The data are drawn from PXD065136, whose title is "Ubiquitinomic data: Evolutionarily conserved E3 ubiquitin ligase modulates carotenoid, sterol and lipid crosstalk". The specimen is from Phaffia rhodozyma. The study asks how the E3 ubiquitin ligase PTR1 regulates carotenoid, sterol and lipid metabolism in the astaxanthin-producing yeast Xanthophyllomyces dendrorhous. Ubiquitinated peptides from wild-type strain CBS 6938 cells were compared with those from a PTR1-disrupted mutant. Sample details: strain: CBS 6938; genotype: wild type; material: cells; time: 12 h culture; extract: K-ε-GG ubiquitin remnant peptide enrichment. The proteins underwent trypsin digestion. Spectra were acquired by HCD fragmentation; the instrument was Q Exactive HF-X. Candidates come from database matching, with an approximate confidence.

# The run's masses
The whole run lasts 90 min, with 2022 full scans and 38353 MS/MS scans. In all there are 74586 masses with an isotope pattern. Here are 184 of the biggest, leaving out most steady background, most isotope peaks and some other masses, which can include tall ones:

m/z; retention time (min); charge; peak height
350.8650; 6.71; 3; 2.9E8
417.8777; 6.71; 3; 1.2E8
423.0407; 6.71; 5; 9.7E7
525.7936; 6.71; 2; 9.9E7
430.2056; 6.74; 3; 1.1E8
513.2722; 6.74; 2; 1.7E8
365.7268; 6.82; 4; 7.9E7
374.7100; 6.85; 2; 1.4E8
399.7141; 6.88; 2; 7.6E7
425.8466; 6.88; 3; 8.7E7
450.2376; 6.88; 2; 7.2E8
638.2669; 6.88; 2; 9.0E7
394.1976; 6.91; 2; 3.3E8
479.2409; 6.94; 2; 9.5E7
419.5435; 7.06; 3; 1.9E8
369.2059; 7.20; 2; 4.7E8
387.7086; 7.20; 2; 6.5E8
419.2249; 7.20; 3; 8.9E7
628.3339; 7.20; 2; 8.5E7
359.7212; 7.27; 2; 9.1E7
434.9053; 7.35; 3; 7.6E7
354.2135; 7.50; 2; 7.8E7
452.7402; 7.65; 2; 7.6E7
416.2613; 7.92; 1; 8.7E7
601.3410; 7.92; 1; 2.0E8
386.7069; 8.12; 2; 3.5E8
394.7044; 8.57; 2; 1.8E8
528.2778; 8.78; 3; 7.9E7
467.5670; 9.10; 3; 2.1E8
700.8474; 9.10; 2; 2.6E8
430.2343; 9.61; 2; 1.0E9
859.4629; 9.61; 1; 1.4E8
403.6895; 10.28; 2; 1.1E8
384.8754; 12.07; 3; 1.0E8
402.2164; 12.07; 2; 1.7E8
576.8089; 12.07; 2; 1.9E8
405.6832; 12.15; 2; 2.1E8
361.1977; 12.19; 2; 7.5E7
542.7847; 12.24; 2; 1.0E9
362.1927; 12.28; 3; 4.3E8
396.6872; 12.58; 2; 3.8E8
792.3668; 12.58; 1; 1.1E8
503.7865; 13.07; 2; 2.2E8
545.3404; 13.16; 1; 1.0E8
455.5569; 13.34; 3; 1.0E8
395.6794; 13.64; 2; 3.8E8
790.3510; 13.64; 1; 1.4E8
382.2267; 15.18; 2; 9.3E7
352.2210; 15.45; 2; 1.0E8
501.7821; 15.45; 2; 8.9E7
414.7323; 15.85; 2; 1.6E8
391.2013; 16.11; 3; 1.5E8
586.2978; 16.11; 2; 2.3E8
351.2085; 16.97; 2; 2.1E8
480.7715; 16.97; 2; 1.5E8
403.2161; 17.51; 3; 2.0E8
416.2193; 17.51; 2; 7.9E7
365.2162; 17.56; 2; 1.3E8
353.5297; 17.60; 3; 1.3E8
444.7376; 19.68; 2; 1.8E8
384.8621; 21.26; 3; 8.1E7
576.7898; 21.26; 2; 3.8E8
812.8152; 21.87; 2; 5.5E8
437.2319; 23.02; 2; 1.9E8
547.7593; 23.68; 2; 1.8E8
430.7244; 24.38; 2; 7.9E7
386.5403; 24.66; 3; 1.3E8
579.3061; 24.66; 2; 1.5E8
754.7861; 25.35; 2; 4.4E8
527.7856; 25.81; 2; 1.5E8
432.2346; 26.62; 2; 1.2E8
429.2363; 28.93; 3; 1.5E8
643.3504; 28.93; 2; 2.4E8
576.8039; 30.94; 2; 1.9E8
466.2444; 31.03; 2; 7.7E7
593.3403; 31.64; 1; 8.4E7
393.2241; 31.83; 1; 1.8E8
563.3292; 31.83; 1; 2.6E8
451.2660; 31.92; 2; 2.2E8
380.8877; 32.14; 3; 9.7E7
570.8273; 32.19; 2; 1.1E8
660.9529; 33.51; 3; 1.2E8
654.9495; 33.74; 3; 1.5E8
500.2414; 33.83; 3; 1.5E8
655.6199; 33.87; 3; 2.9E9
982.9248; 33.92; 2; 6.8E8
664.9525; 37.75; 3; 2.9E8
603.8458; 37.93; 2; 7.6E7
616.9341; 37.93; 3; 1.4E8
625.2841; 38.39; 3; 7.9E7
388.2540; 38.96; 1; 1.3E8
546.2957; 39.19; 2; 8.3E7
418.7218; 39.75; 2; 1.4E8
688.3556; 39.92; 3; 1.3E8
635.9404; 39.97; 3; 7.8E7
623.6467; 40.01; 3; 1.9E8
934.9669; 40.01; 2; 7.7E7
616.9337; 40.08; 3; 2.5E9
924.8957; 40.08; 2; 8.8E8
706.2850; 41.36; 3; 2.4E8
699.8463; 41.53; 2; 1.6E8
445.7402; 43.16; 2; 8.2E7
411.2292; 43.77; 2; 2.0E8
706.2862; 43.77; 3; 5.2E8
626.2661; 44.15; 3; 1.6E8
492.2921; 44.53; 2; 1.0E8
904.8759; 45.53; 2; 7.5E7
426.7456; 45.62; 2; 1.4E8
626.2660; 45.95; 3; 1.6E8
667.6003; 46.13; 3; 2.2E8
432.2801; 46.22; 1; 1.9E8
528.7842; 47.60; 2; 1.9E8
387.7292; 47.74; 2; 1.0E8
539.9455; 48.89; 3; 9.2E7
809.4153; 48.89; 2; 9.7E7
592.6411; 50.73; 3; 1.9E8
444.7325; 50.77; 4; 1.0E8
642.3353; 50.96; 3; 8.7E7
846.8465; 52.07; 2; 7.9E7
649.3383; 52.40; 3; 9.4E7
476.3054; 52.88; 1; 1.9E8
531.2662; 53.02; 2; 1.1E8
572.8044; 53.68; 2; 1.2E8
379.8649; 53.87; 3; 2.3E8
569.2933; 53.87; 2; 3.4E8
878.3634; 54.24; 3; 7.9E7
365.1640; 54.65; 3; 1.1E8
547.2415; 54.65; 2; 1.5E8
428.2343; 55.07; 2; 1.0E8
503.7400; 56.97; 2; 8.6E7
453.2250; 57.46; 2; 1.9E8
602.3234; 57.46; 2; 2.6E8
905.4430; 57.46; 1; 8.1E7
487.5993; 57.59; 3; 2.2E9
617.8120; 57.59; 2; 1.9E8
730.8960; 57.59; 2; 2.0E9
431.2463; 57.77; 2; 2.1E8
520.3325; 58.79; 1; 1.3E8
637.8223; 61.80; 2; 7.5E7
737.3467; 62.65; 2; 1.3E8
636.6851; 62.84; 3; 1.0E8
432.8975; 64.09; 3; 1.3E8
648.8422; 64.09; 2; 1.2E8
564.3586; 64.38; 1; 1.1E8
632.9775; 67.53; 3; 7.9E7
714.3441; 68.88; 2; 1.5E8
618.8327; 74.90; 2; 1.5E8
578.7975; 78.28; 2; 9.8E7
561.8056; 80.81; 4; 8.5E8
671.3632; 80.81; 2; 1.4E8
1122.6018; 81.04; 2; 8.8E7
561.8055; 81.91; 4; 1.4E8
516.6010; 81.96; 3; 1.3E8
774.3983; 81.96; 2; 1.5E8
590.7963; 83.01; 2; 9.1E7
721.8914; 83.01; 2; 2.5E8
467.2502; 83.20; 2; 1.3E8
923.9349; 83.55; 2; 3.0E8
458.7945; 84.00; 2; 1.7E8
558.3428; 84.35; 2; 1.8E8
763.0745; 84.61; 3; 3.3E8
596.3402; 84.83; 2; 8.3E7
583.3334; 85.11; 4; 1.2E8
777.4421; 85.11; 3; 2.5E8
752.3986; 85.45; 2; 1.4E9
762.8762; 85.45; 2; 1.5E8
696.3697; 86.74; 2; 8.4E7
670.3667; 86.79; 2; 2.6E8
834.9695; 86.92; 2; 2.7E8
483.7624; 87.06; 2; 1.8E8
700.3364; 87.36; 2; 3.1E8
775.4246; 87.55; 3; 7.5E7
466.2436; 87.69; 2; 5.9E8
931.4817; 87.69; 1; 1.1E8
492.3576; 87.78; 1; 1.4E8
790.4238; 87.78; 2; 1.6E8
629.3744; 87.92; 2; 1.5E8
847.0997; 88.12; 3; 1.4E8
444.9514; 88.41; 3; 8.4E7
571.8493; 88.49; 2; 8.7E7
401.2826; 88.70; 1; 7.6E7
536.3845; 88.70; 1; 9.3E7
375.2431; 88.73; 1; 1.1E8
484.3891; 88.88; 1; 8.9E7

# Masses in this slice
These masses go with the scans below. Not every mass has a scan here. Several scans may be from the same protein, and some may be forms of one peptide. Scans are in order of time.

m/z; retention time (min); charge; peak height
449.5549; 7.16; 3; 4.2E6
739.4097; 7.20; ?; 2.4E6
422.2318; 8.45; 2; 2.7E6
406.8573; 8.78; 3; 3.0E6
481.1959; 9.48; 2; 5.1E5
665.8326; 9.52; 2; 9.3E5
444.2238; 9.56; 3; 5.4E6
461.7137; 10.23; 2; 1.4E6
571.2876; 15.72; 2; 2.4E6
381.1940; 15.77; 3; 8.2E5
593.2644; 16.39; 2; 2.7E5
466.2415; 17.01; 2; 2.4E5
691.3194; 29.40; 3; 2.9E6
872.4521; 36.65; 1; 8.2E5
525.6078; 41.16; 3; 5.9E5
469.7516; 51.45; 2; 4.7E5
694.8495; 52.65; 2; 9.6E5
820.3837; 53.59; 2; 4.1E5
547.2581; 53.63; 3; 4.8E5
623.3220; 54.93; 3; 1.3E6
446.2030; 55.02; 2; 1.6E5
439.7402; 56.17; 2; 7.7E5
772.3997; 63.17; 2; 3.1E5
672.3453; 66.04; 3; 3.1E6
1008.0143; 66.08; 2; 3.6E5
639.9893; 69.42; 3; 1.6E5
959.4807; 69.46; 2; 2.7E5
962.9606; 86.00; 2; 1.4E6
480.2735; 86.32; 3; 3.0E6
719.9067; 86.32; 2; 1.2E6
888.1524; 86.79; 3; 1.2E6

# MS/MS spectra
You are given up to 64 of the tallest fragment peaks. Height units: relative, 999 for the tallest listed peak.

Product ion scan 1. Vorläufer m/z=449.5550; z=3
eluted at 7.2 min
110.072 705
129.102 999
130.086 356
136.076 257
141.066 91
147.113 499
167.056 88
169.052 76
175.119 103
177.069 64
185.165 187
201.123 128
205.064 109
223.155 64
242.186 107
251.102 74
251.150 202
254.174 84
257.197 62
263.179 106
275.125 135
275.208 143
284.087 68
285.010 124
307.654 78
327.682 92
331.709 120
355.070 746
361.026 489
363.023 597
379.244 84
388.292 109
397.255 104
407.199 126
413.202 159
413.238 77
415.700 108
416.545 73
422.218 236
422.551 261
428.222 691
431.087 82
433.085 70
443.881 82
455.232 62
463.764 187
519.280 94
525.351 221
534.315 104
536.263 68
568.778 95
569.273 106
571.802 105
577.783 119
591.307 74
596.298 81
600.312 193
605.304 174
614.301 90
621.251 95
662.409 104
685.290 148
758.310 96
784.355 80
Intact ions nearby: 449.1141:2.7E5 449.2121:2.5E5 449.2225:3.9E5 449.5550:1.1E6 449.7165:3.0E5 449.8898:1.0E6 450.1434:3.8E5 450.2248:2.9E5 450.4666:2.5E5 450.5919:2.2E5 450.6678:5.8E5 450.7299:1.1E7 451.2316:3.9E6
Peak identities: y1 +K at 147.11 | y2 +K at 275.21 | y3 +L at 388.29 | y4 +H at 525.35 | y4^2 at 263.18 | y5 +H at 662.41 | y5^2 at 331.71 | y6^2 +Y at 413.24 | y7^2 +T at 463.76 | y9^2 +SE at 571.80 | y10^2 +G at 600.31 | b2 +M[Oxidation]G at 205.06 | y1-18 at 129.10 | y1-17 at 130.09 | y2-18 at 257.20 | y8-18^2 at 519.28 | y10-18^2 at 591.31 | b2-64 at 141.07 | b6-64 at 621.25 | b7-64 at 758.31 | a2 at 177.07 | precursor-64^3 at 428.22 | precursor-17^3 at 443.88 | internal HLK at 379.24 | H immonium at 110.07 | Y immonium at 136.08
Shortlist:
  M[Oxidation]GSETYHHLKK - 99%

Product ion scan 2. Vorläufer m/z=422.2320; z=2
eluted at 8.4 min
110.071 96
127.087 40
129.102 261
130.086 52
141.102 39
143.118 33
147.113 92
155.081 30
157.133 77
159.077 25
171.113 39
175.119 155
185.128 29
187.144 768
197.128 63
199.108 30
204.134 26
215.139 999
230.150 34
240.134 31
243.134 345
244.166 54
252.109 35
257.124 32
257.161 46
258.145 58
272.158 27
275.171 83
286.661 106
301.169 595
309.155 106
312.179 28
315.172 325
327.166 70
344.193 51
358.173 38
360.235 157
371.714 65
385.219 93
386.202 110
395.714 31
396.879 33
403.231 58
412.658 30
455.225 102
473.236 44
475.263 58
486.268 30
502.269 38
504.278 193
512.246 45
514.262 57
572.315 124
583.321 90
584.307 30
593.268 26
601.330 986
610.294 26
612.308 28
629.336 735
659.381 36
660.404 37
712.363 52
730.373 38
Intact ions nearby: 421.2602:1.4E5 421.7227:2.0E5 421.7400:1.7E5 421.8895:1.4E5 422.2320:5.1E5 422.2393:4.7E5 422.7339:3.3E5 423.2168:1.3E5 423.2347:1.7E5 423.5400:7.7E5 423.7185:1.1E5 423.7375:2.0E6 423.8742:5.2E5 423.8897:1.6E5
Peak identities: y1 +K at 147.11 | y2 +Q at 275.17 | y3 +Q at 403.23 | y4 +T at 504.28 | y5 +P at 601.33 | y5^2 at 301.17 | y6 +E at 730.37 | b2 +LE at 243.13 | y1-18 at 129.10 | y1-17 at 130.09 | y2-18 at 257.16 | y2-17 at 258.15 | y3-18 at 385.22 | y3-17 at 386.20 | y4-18 at 486.27 | y5-18 at 583.32 | y5-17 at 584.31 | y6-18 at 712.36 | a2 at 215.14 | internal PT-28 at 171.11 | internal PT at 199.11 | internal QQ at 257.12 | internal PTQ-18 at 309.16 | internal PTQ at 327.17 | internal TQQ at 358.17 | internal PTQQ at 455.23
Shortlist:
  LEPTQQK - 99%

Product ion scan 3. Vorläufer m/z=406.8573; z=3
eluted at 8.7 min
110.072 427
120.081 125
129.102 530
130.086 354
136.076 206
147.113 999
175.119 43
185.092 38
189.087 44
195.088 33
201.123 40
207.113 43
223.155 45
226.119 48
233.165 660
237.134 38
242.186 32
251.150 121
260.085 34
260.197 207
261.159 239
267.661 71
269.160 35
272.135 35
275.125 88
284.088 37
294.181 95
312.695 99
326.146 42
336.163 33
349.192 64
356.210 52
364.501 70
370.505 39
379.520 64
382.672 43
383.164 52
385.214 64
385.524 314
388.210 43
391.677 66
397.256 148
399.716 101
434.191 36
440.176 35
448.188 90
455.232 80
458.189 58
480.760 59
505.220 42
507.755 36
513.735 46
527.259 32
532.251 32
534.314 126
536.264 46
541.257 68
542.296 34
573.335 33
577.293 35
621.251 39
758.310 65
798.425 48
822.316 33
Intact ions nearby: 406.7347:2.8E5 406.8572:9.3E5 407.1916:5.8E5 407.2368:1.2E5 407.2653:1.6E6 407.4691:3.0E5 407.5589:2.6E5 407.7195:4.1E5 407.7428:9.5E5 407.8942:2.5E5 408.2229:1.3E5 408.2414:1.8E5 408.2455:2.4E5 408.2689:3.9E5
Against scan 1, the neutral mass is about 128.09 Da lighter. Recurring here: that scan's y1. Shifted by that mass, divided by the ion's charge: scan 1's y3 to 260.20 (y2 here), y4 to 397.26 (y3 here), y5 to 534.31 (y4 here), y5^2 to 267.66 (y4^2 here), y6^2 to 349.19 (y5^2 here).
Peak identities: y1 +K at 147.11 | y2 +L at 260.20 | y3 +H at 397.26 | y4 +H at 534.31 | y4^2 at 267.66 | y5^2 +Y at 349.19 | y6 +T at 798.43 | y6^2 at 399.72 | y8^2 +SE at 507.76 | y9^2 +G at 536.26 | y1-18 at 129.10 | y1-17 at 130.09 | y2-18 at 242.19 | y7-18^2 at 455.23 | y9-18^2 at 527.26 | b5-64 at 458.19 | b6-64 at 621.25 | b7-64 at 758.31 | precursor-64^3 at 385.52 | internal HL-28 at 223.16 | internal HL at 251.15 | internal HH at 275.13 | internal HHL at 388.21 | H immonium at 110.07 | Y immonium at 136.08
Shortlist:
  M[Oxidation]GSETYHHLK - 99%

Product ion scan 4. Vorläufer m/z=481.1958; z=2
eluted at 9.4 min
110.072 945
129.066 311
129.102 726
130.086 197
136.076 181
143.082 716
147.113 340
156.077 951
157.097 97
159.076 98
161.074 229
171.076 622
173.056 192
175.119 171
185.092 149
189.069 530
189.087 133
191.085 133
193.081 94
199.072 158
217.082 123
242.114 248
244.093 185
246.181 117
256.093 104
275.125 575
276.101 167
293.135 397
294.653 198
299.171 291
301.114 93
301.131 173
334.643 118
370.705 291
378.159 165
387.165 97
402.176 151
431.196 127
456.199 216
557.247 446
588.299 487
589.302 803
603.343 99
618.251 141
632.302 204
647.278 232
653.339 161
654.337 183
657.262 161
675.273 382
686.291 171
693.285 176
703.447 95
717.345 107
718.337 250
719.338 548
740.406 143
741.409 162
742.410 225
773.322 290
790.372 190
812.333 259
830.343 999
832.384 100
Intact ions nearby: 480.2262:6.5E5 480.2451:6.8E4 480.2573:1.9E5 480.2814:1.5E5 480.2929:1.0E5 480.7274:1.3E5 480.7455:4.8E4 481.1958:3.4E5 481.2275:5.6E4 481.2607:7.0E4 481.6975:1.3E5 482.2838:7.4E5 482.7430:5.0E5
Peak identities: y1 +H at 156.08 | y2 +H at 293.14 | y3 +Y at 456.20 | y4 +T at 557.25 | y5 +E at 686.29 | y6 +S at 773.32 | y6^2 at 387.17 | y7 +G at 830.34 | b2 +MG at 189.07 | b3 +S at 276.10 | y2-18 at 275.13 | y5-18^2 at 334.64 | y6-18^2 at 378.16 | y7-18 at 812.33 | a2 at 161.07 | internal TYH at 402.18 | H immonium at 110.07 | Y immonium at 136.08
Shortlist:
  MGSETYHH - 99%

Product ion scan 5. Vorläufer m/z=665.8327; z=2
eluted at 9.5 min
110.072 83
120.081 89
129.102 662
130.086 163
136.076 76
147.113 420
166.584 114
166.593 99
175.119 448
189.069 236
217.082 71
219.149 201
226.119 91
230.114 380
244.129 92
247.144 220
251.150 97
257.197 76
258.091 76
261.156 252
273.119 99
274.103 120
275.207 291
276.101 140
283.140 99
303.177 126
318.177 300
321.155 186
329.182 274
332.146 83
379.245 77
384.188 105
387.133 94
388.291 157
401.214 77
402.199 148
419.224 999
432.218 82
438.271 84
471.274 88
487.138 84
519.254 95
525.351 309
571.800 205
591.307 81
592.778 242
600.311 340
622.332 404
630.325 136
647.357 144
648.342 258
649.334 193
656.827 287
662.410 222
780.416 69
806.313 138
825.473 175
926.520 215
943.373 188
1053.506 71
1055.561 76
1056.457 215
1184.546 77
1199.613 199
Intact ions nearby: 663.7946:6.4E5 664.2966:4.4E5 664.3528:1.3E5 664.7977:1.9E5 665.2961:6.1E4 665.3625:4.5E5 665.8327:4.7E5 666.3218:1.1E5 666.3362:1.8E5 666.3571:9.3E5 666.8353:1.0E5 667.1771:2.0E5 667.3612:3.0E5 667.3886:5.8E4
Compared with scan 1, this peptide measures about 15.99 Da lighter. Recurring here: scan 1's y1, y2, y3, y4, y5, y9^2 and y10^2. Shifted by that mass: that scan's b2 to 189.07.
Peak identities: y1 +K at 147.11 | y2 +K at 275.21 | y3 +L at 388.29 | y4 +H at 525.35 | y5 +H at 662.41 | y6 +Y at 825.47 | y7 +T at 926.52 | y8 +E at 1055.56 | y9^2 +S at 571.80 | y10 +G at 1199.61 | y10^2 at 600.31 | b2 +MG at 189.07 | b3 +S at 276.10 | b7 at 806.31 | b8 +H at 943.37 | b9 +L at 1056.46 | b10 +K at 1184.55 | b10^2 at 592.78 | y1-18 at 129.10 | y1-17 at 130.09 | y2-18 at 257.20 | y10-18^2 at 591.31 | b3-18 at 258.09 | b4-18 at 387.13 | precursor-18^2 at 656.83 | internal GSE at 274.10 | internal HLK at 379.25 | H immonium at 110.07 | Y immonium at 136.08
Shortlist:
  MGSETYHHLKK - 99%

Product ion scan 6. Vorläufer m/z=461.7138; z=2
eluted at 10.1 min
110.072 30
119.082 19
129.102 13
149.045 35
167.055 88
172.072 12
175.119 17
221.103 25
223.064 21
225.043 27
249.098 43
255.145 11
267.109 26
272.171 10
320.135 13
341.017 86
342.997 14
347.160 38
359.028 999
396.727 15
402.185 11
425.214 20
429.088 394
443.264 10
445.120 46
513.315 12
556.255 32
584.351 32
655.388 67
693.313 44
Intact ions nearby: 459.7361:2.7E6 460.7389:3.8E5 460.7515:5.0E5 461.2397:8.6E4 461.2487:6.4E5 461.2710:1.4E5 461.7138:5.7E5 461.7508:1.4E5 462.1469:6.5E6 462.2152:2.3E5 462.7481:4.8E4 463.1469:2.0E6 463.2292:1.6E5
Peak identities: y1 +R at 175.12 | y3 +SY at 425.21 | y4 +M at 556.26 | y5 +H at 693.31 | y5^2 at 347.16 | y6-18^2 at 402.19 | H immonium at 110.07
Shortlist:
  TQHMSYR - 90%

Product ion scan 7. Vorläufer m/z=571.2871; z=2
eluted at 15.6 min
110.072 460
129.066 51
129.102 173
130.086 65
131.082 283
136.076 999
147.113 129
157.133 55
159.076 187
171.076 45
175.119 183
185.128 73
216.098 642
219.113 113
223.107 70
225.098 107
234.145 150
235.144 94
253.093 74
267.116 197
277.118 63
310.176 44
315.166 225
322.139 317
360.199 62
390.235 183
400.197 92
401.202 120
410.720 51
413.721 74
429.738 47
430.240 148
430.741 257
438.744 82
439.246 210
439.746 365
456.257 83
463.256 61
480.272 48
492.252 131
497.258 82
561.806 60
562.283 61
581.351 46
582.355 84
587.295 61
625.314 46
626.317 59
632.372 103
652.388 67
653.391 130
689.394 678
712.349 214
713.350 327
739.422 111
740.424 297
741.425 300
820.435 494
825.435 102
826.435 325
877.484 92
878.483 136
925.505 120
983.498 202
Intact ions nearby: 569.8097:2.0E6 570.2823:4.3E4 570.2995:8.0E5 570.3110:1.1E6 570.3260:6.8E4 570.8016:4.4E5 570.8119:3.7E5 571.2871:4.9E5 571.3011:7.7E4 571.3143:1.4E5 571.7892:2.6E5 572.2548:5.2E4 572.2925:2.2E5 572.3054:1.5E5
Peak identities: y1 +K at 147.11 | y2 +S at 234.15 | y4 +GV at 390.24 | y5 +K[GG] at 632.37 | y6 +G at 689.39 | y7 +M at 820.44 | y7^2 at 410.72 | y8 +Y at 983.50 | y8^2 at 492.25 | b2 +SA at 159.08 | b3 +Y at 322.14 | y1-18 at 129.10 | y1-17 at 130.09 | a2 at 131.08 | precursor-18^2 at 562.28 | internal GK[GG]GV at 456.26 | Y immonium at 136.08
Shortlist:
  SAYMGK[GG]GVSK - 99%
Another precursor seems to contribute: TNVLSQHANR/2 at m/z 570.30, with y1 at 175.12 | b2 at 216.10 | b3 at 315.17 | y3 at 360.20 | y4 at 497.26 | y5 at 625.31 | y6 at 712.35 | y7 at 825.44

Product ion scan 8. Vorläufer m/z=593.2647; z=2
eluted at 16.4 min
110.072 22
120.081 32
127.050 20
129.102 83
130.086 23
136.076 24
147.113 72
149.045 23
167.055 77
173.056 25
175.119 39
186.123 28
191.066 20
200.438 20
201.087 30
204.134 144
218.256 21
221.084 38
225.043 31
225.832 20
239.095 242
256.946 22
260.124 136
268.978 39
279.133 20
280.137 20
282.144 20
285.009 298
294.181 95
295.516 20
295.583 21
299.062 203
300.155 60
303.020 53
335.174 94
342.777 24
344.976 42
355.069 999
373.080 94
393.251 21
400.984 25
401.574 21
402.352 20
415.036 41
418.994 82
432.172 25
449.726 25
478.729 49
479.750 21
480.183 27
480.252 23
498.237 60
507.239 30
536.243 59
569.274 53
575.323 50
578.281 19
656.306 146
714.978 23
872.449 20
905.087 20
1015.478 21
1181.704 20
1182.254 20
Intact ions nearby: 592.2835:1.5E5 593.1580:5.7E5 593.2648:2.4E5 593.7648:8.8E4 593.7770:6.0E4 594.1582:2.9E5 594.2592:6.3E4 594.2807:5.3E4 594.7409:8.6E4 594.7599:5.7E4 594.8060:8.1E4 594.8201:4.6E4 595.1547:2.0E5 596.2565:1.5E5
Peak identities: y1 +K at 147.11 | y2 +G at 204.13 | y3 +M at 335.17 | y4 +Y at 498.24 | y5 +A at 569.27 | y6 +S at 656.31 | y7^2 +K[GG] at 449.73 | y8^2 +D at 507.24 | b2 +DG at 173.06 | y1-18 at 129.10 | y1-17 at 130.09 | y2-18 at 186.12 | Y immonium at 136.08
Shortlist:
  DGDK[GG]SAYMGK - 99%

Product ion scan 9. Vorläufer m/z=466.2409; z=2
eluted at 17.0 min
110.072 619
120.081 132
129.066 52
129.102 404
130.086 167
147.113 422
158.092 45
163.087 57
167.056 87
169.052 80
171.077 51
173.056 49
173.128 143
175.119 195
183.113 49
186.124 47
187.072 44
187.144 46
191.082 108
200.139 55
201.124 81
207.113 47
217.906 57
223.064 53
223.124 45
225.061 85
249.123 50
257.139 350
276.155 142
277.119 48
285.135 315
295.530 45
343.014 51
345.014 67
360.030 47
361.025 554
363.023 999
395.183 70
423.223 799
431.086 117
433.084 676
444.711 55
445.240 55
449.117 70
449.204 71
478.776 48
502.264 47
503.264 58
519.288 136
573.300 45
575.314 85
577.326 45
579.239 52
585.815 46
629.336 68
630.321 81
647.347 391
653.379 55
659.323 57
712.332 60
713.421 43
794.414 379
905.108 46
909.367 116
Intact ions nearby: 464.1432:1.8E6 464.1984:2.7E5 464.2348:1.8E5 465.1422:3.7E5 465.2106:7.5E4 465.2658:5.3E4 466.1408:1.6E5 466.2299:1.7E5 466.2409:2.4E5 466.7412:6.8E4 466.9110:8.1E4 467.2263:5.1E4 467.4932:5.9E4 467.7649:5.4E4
Peak identities: y1 +R at 175.12 | y5 at 519.29 | y6 +Q at 647.35 | y7 +F at 794.41 | b2 +HF at 285.14 | y1-17 at 158.09 | y5-17 at 502.26 | y6-18 at 629.34 | y6-17 at 630.32 | b3-18 at 395.18 | a2 at 257.14 | H immonium at 110.07 | F immonium at 120.08
Shortlist:
  HFQSLSGR - 85%
  anything else - 15%

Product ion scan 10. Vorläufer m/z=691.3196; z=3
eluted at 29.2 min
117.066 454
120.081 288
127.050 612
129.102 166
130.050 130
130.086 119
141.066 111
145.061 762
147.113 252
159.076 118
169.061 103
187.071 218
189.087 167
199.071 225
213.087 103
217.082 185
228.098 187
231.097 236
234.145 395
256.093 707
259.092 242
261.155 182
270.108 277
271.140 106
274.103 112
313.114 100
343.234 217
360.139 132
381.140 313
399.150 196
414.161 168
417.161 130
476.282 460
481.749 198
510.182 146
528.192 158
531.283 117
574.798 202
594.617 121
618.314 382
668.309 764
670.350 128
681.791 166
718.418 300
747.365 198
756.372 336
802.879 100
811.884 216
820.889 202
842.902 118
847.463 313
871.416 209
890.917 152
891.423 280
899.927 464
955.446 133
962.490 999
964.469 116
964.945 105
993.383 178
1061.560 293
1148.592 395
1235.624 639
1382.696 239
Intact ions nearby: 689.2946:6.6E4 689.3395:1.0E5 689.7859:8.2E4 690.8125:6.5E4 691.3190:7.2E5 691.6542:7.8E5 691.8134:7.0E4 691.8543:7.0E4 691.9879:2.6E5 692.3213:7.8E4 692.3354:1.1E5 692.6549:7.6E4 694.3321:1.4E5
Peak identities: none made
Shortlist: unassigned

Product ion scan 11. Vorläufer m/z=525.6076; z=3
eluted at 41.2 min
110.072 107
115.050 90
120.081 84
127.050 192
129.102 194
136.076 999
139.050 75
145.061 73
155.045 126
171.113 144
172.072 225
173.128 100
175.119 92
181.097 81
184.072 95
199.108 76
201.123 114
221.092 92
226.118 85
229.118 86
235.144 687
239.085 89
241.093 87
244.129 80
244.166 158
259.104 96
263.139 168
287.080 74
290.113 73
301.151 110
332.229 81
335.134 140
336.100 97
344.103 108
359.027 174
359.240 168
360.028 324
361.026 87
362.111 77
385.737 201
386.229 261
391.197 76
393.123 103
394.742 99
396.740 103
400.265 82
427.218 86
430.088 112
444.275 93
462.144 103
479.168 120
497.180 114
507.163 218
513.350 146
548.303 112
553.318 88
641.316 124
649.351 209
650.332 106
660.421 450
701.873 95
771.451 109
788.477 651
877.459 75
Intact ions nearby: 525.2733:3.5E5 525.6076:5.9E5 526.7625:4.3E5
Peak identities: y3 +KGK at 332.23 | y5 +TD at 548.30 | y6 +T at 649.35 | y8 +DI at 877.46 | y13^2 at 701.87 | b2 +GN at 172.07 | y1-18 at 129.10 | b2-17 at 155.05
Shortlist:
  GNPTVEVDITTDKGK via the M+1 peak - 80%
  anything else - 20%

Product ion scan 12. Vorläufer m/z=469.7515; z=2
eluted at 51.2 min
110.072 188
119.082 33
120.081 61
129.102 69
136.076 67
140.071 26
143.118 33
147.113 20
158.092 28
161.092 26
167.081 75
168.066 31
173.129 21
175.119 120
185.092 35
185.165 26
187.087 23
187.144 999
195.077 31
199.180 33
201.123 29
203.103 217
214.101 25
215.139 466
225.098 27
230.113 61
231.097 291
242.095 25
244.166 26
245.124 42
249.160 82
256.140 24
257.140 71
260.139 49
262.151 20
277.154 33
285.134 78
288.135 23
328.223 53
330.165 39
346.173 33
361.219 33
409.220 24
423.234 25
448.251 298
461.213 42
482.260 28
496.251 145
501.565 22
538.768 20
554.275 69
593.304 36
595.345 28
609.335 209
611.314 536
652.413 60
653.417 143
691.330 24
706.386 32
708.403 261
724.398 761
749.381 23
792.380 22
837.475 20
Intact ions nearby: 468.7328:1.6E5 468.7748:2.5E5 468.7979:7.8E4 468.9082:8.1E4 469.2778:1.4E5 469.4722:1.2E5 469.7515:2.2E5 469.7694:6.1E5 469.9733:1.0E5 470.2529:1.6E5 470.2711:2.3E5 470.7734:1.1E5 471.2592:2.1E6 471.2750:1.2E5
Peak identities: y1 +R at 175.12 | y3 +SF at 409.22 | y4 +S at 496.25 | y5 +L at 609.34 | y6 +V at 708.40 | b2 +TE at 231.10 | b3 +V at 330.17 | y1-17 at 158.09 | a2 at 203.10 | F immonium at 120.08
Shortlist:
  TEVLSSFR - 95%
Another precursor seems to contribute: TLLYSVSR/2 at m/z 469.77, with b2 at 215.14 | y2 at 262.15 | b3 at 328.22 | y3 at 361.22 | y4 at 448.25 | y5 at 611.31 | y6 at 724.40

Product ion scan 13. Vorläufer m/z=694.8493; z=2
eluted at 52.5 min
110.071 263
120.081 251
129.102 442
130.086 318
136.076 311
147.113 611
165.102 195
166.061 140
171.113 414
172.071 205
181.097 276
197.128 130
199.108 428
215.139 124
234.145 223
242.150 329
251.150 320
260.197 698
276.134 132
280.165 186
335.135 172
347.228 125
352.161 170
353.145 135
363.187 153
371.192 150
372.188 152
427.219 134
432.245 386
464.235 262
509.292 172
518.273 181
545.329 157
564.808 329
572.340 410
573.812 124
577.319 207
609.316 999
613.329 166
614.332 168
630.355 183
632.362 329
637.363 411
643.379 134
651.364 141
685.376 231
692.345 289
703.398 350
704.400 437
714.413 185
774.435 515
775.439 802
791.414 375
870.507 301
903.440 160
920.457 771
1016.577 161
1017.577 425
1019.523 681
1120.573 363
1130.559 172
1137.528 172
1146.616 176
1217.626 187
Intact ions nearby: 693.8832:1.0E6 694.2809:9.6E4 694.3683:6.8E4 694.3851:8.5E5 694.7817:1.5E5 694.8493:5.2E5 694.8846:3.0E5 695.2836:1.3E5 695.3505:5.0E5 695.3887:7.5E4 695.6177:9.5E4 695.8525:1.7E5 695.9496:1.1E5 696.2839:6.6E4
Peak identities: y1 +K at 147.11 | y3 +TD at 363.19 | y4 +T at 464.24 | y5 +I at 577.32 | y6 +D at 692.35 | y7 +V at 791.41 | y8 +E at 920.46 | y9 +V at 1019.52 | y10 +T at 1120.57 | y11 +P at 1217.63 | y11^2 at 609.32 | b2 +GN at 172.07 | y1-18 at 129.10 | y1-17 at 130.09 | b4-18 at 352.16 | b4-17 at 353.15 | internal PTVE at 427.22
Shortlist:
  GNPTVEVDITTDK - 99%

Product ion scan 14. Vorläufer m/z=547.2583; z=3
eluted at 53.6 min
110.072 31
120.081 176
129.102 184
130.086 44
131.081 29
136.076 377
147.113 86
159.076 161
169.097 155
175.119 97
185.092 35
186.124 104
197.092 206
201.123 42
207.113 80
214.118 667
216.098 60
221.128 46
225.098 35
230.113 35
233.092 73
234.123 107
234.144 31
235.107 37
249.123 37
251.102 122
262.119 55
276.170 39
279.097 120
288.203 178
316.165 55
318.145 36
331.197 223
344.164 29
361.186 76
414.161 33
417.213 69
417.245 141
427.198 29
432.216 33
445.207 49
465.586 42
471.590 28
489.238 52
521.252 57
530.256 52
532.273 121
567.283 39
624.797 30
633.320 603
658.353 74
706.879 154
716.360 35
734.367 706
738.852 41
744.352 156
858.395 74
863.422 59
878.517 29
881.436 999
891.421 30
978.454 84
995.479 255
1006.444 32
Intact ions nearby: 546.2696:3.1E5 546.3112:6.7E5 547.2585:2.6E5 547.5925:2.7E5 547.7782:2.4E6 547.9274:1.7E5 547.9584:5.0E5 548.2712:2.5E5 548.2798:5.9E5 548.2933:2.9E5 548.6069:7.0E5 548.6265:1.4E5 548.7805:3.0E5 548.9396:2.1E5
Peak identities: y1 +K at 147.11 | y2 +S at 234.14 | y3 +P at 331.20 | y7 at 744.35 | y8 +N at 858.40 | y10^2 +FK at 567.28 | y11^2 +D at 624.80 | y13^2 +DL at 738.85 | b2 +YD at 279.10 | y1-18 at 129.10 | y1-17 at 130.09 | a2 at 251.10 | F immonium at 120.08 | Y immonium at 136.08
Shortlist:
  YDLDFKNPNSDPSK - 99%

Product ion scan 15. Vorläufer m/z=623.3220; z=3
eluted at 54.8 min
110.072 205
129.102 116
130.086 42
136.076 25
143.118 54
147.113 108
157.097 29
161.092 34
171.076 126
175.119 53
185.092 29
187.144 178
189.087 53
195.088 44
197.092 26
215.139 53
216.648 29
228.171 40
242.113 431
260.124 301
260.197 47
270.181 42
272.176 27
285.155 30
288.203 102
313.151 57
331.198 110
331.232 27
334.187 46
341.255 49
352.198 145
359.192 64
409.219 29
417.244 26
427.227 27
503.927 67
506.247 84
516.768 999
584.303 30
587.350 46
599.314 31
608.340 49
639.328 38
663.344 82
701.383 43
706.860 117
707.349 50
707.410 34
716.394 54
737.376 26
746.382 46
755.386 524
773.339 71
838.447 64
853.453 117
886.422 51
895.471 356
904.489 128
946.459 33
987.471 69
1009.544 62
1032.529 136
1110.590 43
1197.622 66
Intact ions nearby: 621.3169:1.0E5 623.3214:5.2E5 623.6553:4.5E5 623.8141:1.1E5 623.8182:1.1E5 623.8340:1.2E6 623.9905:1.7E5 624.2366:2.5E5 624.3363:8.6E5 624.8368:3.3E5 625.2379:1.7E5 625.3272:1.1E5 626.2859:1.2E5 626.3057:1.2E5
Peak identities: y1 +R at 175.12 | y2 +L at 288.20 | y3 +E at 417.24 | y5 +AV at 587.35 | y6 +E at 716.39 | y7 +H at 853.45 | y7^2 at 427.23 | y9 +GV at 1009.54 | y10 +T at 1110.59 | y11 +S at 1197.62 | y11^2 at 599.31 | y13^2 +GA at 663.34 | y14^2 +S at 706.86 | y15^2 +P at 755.39 | b2 +TS at 189.09 | b3 +A at 260.12 | b4 +V at 359.19 | y15-18^2 at 746.38 | b2-18 at 171.08 | b3-18 at 242.11 | a2 at 161.09 | a4 at 331.20 | internal GV-28 at 129.10 | internal GV at 157.10 | internal PS at 185.09 | internal PSGA at 313.15 | H immonium at 110.07
Shortlist:
  TSAVPSGASTGVHEAVELR - 99%

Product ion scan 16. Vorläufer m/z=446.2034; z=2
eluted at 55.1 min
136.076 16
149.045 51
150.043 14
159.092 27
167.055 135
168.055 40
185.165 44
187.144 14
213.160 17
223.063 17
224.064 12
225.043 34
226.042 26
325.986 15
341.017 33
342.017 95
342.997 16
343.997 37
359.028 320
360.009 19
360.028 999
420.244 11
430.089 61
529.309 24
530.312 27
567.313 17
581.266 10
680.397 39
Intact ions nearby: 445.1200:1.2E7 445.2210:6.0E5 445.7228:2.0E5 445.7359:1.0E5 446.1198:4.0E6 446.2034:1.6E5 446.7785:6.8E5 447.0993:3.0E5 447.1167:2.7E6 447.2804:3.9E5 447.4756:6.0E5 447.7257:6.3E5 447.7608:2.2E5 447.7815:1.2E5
Peak identities: y5 at 581.27 | Y immonium at 136.08
Shortlist:
  YFGDSFR - 50%
  anything else - 50%

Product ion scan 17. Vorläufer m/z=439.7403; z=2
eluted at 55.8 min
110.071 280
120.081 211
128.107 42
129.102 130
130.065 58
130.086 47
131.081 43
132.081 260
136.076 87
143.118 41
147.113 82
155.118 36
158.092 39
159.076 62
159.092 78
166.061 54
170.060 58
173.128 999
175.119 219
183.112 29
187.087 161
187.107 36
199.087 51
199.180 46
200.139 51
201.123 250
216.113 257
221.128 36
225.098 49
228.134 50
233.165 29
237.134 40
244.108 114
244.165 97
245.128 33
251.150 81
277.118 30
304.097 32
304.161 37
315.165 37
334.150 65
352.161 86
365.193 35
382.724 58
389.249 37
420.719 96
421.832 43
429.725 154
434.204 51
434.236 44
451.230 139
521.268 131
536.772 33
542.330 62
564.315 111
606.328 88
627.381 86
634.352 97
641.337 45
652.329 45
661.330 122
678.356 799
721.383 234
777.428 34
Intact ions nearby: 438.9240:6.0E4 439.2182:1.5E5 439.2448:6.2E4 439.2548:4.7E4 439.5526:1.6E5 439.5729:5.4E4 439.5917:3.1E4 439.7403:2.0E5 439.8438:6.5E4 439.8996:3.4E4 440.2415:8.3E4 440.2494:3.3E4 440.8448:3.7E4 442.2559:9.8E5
Peak identities: y1 +R at 175.12 | y2 +E at 304.16 | y3 +F at 451.23 | y4 +L at 564.32 | y5 +N at 678.36 | y6 +V at 777.43 | b2 +TV at 201.12 | b3 +N at 315.17 | y1-17 at 158.09 | y3-17 at 434.20 | y5-17 at 661.33 | b2-18 at 183.11 | a2 at 173.13 | internal NL-28 at 200.14 | internal NL at 228.13 | internal FE at 277.12 | F immonium at 120.08
Shortlist:
  TVNLFER - 99%

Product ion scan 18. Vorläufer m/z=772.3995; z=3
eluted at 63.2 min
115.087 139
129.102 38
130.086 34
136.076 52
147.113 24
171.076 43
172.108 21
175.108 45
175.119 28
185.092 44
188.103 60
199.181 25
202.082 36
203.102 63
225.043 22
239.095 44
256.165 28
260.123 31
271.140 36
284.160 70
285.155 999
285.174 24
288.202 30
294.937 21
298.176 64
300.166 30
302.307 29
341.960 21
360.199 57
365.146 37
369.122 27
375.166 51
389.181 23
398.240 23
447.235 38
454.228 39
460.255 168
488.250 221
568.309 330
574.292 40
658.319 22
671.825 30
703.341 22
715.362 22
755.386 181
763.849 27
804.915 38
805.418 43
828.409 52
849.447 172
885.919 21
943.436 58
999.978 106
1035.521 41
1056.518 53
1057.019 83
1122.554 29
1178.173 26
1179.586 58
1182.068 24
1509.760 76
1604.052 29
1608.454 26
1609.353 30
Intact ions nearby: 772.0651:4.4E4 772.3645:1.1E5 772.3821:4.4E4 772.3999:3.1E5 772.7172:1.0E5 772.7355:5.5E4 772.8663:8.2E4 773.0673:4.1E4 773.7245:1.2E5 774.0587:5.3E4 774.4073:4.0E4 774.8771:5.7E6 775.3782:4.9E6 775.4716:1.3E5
Peak identities: y1 +R at 175.12 | y2 +L at 288.20 | y15 at 1509.76 | y15^2 at 755.39 | y16^2 +V at 804.92 | b2 +GK[GG] at 300.17 | b3 +F at 447.24 | b7 at 805.42 | y5-18^2 at 285.17
Shortlist:
  GK[GG]FTSAVPSGASTGVHEAVELR via the M+1 peak - 75%
  anything else - 25%

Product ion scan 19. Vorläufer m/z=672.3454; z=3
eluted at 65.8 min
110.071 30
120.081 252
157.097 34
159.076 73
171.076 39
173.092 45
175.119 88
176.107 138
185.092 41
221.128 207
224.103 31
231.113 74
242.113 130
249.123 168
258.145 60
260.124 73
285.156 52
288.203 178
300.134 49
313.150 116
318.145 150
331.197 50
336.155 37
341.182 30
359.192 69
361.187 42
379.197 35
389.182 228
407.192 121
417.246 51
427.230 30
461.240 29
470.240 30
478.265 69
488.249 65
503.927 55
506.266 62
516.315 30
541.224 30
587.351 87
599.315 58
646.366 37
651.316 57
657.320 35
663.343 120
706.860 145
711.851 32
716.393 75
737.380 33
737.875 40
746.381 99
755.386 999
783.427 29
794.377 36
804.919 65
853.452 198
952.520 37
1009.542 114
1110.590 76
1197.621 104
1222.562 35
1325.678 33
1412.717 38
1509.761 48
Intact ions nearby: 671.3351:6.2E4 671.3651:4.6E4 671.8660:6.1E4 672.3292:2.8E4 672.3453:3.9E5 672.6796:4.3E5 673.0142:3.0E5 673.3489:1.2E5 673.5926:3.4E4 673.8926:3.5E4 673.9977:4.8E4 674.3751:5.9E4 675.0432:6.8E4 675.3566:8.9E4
Against scan 15, the neutral mass is about 147.07 Da heavier. The peaks in common include scan 15's y7^2, y9, y10, y11, y11^2, y13^2, y14^2 and y15^2. Moved by the same mass: scan 15's b2 to 336.16 (b3 here), b3 to 407.19 (b4 here).
Peak identities: y1 +R at 175.12 | y2 +L at 288.20 | y3 +E at 417.25 | y4 +V at 516.32 | y5 +A at 587.35 | y6 +E at 716.39 | y7 +H at 853.45 | y7^2 at 427.23 | y8 +V at 952.52 | y9 +G at 1009.54 | y10 +T at 1110.59 | y11 +S at 1197.62 | y11^2 at 599.32 | y13 +GA at 1325.68 | y13^2 at 663.34 | y14 +S at 1412.72 | y14^2 at 706.86 | y15 +P at 1509.76 | y15^2 at 755.39 | y16^2 +V at 804.92 | b2 +FT at 249.12 | b3 +S at 336.16 | b4 +A at 407.19 | y15-18^2 at 746.38 | b2-18 at 231.11 | b3-18 at 318.15 | b4-18 at 389.18 | b5-18 at 488.25 | a2 at 221.13 | a4 at 379.20 | internal GV at 157.10 | internal SA at 159.08 | internal PS at 185.09 | internal PSG-18 at 224.10 | internal PSG at 242.11 | internal SAV at 258.15 | internal TSA at 260.12 | internal PSGA at 313.15 | internal VPSG at 341.18 | internal TSAV at 359.19 | H immonium at 110.07 | F immonium at 120.08
Shortlist:
  FTSAVPSGASTGVHEAVELR - 99%

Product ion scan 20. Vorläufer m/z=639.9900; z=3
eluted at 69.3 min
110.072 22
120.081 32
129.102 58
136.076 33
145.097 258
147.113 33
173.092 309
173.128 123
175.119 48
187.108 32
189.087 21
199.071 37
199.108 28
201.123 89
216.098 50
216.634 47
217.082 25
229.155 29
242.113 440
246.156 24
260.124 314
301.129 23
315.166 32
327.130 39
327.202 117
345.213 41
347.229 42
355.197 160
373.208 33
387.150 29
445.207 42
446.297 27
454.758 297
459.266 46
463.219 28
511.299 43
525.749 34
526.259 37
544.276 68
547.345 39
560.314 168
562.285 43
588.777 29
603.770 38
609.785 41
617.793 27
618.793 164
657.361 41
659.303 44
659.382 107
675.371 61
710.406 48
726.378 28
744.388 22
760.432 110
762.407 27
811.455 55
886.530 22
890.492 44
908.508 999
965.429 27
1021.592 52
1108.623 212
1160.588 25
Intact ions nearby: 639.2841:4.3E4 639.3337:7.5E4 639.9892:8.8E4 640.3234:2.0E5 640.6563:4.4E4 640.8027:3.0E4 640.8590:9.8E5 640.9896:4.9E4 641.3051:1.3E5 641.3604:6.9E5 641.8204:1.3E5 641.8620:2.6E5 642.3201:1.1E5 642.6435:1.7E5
Peak identities: y1 +R at 175.12 | y2 +A at 246.16 | y4 +NV at 459.27 | y5 +T at 560.31 | y6 +V at 659.38 | y7 +T at 760.43 | y11 at 1160.59 | b2 +DT at 217.08 | b6 at 659.30 | b2-18 at 199.07 | b3-18 at 327.13 | a2 at 189.09
Shortlist:
  DTQSQVVGDDLTVTNVAR - 90%
Another precursor seems to contribute: TASLPTYTVLSK/2 at m/z 640.86, with y1 at 147.11 | b2 at 173.09 | b3 at 260.12 | y3 at 347.23 | b4 at 373.21 | y4 at 446.30 | y5 at 547.35 | y6 at 710.41 | y7 at 811.46 | y8 at 908.51 | y9 at 1021.59 | y10 at 1108.62

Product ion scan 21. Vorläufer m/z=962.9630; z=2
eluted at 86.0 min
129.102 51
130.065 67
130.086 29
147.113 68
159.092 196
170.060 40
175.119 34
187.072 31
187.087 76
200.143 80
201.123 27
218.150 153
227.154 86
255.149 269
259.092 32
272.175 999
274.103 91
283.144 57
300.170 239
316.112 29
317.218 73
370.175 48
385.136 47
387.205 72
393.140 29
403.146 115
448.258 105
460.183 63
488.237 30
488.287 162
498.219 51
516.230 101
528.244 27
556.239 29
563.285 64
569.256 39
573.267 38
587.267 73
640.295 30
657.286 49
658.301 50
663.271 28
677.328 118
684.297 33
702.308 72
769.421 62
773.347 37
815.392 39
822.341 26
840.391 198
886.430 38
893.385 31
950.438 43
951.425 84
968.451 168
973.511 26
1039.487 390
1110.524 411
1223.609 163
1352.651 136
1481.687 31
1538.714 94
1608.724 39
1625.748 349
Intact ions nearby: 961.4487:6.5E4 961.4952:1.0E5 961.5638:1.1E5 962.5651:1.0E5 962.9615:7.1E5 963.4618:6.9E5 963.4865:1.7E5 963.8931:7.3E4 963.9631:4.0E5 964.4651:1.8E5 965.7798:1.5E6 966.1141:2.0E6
Peak identities: y1 +K at 147.11 | y2 +A at 218.15 | y3 +V at 317.22 | y4 +M at 448.26 | y5 +D at 563.29 | y6 +N at 677.33 | y7 +Y at 840.39 | y8 +Q at 968.45 | y9 +A at 1039.49 | y10 +A at 1110.52 | y11 +L at 1223.61 | y12 +E at 1352.65 | y13 +E at 1481.69 | y14 +G at 1538.71 | y15 +S at 1625.75 | b2 +WI at 300.17 | b3 +S at 387.21 | b5 +GE at 573.27 | b6 +E at 702.31 | b7 +L at 815.39 | b8 +A at 886.43 | y1-18 at 129.10 | y1-17 at 130.09 | y2-17 at 201.12 | y8-18 at 950.44 | y8-17 at 951.43 | b6-18 at 684.30 | a2 at 272.18 | internal GE at 187.07 | internal EE at 259.09 | internal SGE at 274.10 | internal GEE at 316.11 | internal YND at 393.14 | internal SGEE at 403.15 | internal NDMV at 460.18 | W immonium at 159.09
Shortlist:
  WISGEELAAQYNDMVAK - 99%

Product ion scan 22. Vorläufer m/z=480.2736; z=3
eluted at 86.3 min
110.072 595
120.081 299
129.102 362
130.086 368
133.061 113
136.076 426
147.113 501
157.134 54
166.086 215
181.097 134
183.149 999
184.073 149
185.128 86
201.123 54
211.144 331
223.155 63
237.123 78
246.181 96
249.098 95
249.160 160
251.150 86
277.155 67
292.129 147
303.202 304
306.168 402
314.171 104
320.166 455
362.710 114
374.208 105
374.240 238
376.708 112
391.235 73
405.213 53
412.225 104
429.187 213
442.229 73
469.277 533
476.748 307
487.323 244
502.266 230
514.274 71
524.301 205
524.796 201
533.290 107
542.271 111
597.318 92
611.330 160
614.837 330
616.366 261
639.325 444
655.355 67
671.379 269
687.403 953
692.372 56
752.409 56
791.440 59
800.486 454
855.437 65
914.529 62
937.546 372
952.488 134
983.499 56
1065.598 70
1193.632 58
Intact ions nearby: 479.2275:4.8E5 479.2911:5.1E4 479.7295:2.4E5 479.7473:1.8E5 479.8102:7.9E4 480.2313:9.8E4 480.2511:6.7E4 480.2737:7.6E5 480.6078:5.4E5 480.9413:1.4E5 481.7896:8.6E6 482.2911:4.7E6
Peak identities: y1 +K at 147.11 | y2 +V at 246.18 | y3 +G at 303.20 | y4 +A at 374.24 | y5 +L at 487.32 | y6 +E at 616.37 | y7 +A at 687.40 | y8 +L at 800.49 | y9 +H at 937.55 | y9^2 at 469.28 | y10 +Q at 1065.60 | y11^2 +Y at 614.84 | y12^2 +L at 671.38 | b2 +PL at 211.14 | b3 +Y at 374.21 | b4 +Q at 502.27 | b5 +H at 639.33 | b5^2 at 320.17 | b6 +L at 752.41 | b6^2 at 376.71 | b7^2 +A at 412.23 | b8 +E at 952.49 | b8^2 at 476.75 | b9^2 +L at 533.29 | b11 +AG at 1193.63 | b11^2 at 597.32 | y1-18 at 129.10 | y1-17 at 130.09 | y10-18^2 at 524.30 | y10-17^2 at 524.80 | a2 at 183.15 | a5 at 611.33 | internal LA-28 at 157.13 | internal LA at 185.13 | internal HL-28 at 223.16 | internal LY-28 at 249.16 | internal HL at 251.15 | internal LY at 277.16 | internal YQ at 292.13 | internal LAE at 314.17 | internal LYQ at 405.21 | internal YQH at 429.19 | internal LYQH at 542.27 | H immonium at 110.07 | Y immonium at 136.08
Shortlist:
  PLYQHLAELAGVK - 99%

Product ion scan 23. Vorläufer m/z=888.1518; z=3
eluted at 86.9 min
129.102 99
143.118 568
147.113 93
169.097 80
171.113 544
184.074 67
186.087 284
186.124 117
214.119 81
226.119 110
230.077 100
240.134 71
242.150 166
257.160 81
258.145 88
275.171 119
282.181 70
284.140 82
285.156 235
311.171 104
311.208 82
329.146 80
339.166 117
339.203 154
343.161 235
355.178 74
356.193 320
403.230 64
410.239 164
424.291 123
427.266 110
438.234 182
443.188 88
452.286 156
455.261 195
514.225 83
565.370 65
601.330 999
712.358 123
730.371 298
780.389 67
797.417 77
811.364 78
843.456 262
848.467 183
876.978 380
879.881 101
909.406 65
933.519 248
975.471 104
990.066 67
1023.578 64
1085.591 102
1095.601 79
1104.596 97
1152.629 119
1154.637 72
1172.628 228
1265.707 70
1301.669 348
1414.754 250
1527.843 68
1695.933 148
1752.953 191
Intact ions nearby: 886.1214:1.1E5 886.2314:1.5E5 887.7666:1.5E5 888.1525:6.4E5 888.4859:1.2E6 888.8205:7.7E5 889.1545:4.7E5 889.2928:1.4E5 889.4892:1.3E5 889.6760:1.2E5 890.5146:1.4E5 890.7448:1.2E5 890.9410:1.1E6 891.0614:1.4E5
Against scan 2, the neutral mass is about 1818.98 Da heavier. Recurring here: scan 2's y1, y2, y3, y5 and y6.
Peak identities: y1 +K at 147.11 | y2 +Q at 275.17 | y3 +Q at 403.23 | y5 +PT at 601.33 | y6 +E at 730.37 | y7 +L at 843.46 | y8 +K[GG] at 1085.59 | y9 +S at 1172.63 | y10 +E at 1301.67 | y11 +I at 1414.75 | y12 +L at 1527.84 | y14 +PA at 1695.93 | y14^2 at 848.47 | y15 +G at 1752.95 | y15^2 at 876.98 | y16^2 +L at 933.52 | y17^2 +I at 990.07 | y19^2 +ND at 1104.60 | b2 +AV at 171.11 | b3 +A at 242.15 | b4 +N at 356.19 | b5 +V at 455.26 | b8 +NDI at 797.42 | y1-18 at 129.10 | y2-18 at 257.16 | y2-17 at 258.15 | y6-18 at 712.36 | y19-18^2 at 1095.60 | b4-17 at 339.17 | b5-17 at 438.23 | b8-17 at 780.39 | a2 at 143.12 | a5 at 427.27 | internal PA at 169.10 | internal AN at 186.09 | internal NV-28 at 186.12 | internal NV at 214.12 | internal GPA at 226.12 | internal ND at 230.08 | internal PAL at 282.18 | internal VAN at 285.16 | internal VND at 329.15 | internal LGPA at 339.20 | internal NDI at 343.16 | internal NVND at 443.19
Shortlist:
  AVANVNDILGPALIESK[GG]LEPTQQK - 99%

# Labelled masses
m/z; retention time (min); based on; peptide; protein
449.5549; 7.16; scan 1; M[Oxidation]GSETYHHLKK; phosphopyruvate hydratase (A0A0F7SMS0)
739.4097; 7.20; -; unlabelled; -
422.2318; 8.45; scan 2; LEPTQQK; phosphopyruvate hydratase (A0A0F7SMS0)
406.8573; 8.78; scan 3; M[Oxidation]GSETYHHLK; phosphopyruvate hydratase (A0A0F7SMS0)
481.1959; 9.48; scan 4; MGSETYHH; phosphopyruvate hydratase (A0A0F7SMS0)
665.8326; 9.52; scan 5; MGSETYHHLKK; phosphopyruvate hydratase (A0A0F7SMS0)
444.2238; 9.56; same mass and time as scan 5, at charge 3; MGSETYHHLKK; phosphopyruvate hydratase (A0A0F7SMS0)
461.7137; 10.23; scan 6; TQHMSYR; Tetratricopeptide repeat-containing domain (A0A0F7SHS3)
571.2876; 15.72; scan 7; SAYMGK[GG]GVSK; phosphopyruvate hydratase (A0A0F7SMS0)
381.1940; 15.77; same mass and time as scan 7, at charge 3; SAYMGK[GG]GVSK; phosphopyruvate hydratase (A0A0F7SMS0)
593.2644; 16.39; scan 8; DGDK[GG]SAYMGK; phosphopyruvate hydratase (A0A0F7SMS0)
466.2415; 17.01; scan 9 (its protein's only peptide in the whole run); HFQSLSGR; PHD Zn-finger proteins (A0A0F7STK3) (rests on one peptide)
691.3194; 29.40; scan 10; unlabelled; -
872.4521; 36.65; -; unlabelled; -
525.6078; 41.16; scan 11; GNPTVEVDITTDKGK via the M+1 peak (uncertain); phosphopyruvate hydratase (A0A0F7SMS0), if the peptide is right
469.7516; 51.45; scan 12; TEVLSSFR; Tetratricopeptide repeat-containing domain (A0A0F7SHS3)
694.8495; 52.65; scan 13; GNPTVEVDITTDK; phosphopyruvate hydratase (A0A0F7SMS0)
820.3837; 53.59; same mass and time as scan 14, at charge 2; YDLDFKNPNSDPSK; phosphopyruvate hydratase (A0A0F7SMS0)
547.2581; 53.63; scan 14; YDLDFKNPNSDPSK; phosphopyruvate hydratase (A0A0F7SMS0)
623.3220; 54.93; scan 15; TSAVPSGASTGVHEAVELR; phosphopyruvate hydratase (A0A0F7SMS0)
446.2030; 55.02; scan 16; YFGDSFR (only a guess); Tetratricopeptide repeat-containing domain (A0A0F7SHS3), if the peptide is right
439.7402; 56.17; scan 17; TVNLFER; Tetratricopeptide repeat-containing domain (A0A0F7SHS3)
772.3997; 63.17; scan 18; GK[GG]FTSAVPSGASTGVHEAVELR via the M+1 peak (uncertain); phosphopyruvate hydratase (A0A0F7SMS0), if the peptide is right
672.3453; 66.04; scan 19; FTSAVPSGASTGVHEAVELR; phosphopyruvate hydratase (A0A0F7SMS0)
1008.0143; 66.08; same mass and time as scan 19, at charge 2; FTSAVPSGASTGVHEAVELR; phosphopyruvate hydratase (A0A0F7SMS0)
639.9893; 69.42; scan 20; DTQSQVVGDDLTVTNVAR; phosphopyruvate hydratase (A0A0F7SMS0)
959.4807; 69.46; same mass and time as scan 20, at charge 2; DTQSQVVGDDLTVTNVAR; phosphopyruvate hydratase (A0A0F7SMS0)
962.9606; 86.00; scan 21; WISGEELAAQYNDMVAK; phosphopyruvate hydratase (A0A0F7SMS0)
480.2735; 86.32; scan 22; PLYQHLAELAGVK; phosphopyruvate hydratase (A0A0F7SMS0)
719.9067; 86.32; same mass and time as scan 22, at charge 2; PLYQHLAELAGVK; phosphopyruvate hydratase (A0A0F7SMS0)
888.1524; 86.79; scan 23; AVANVNDILGPALIESK[GG]LEPTQQK; phosphopyruvate hydratase (A0A0F7SMS0)

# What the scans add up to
- Scans 1, 2, 3, 4, 5, 7, 8, 13, 14, 15, 19, 20, 21, 22 and 23: 14 peptides of phosphopyruvate hydratase (A0A0F7SMS0, Phaffia rhodozyma). These scans cover residues 16-28, 31-88, 129-141, 185-195, 258-288 and 312-329 of its 445 residues. Scans 11 and 18 may belong here too.
- Scans 6, 12 and 17: 3 peptides of Tetratricopeptide repeat-containing domain (A0A0F7SHS3, Phaffia rhodozyma). These scans cover residues 24-31, 228-234 and 635-641 of its 770 residues. Scan 16 may belong here too.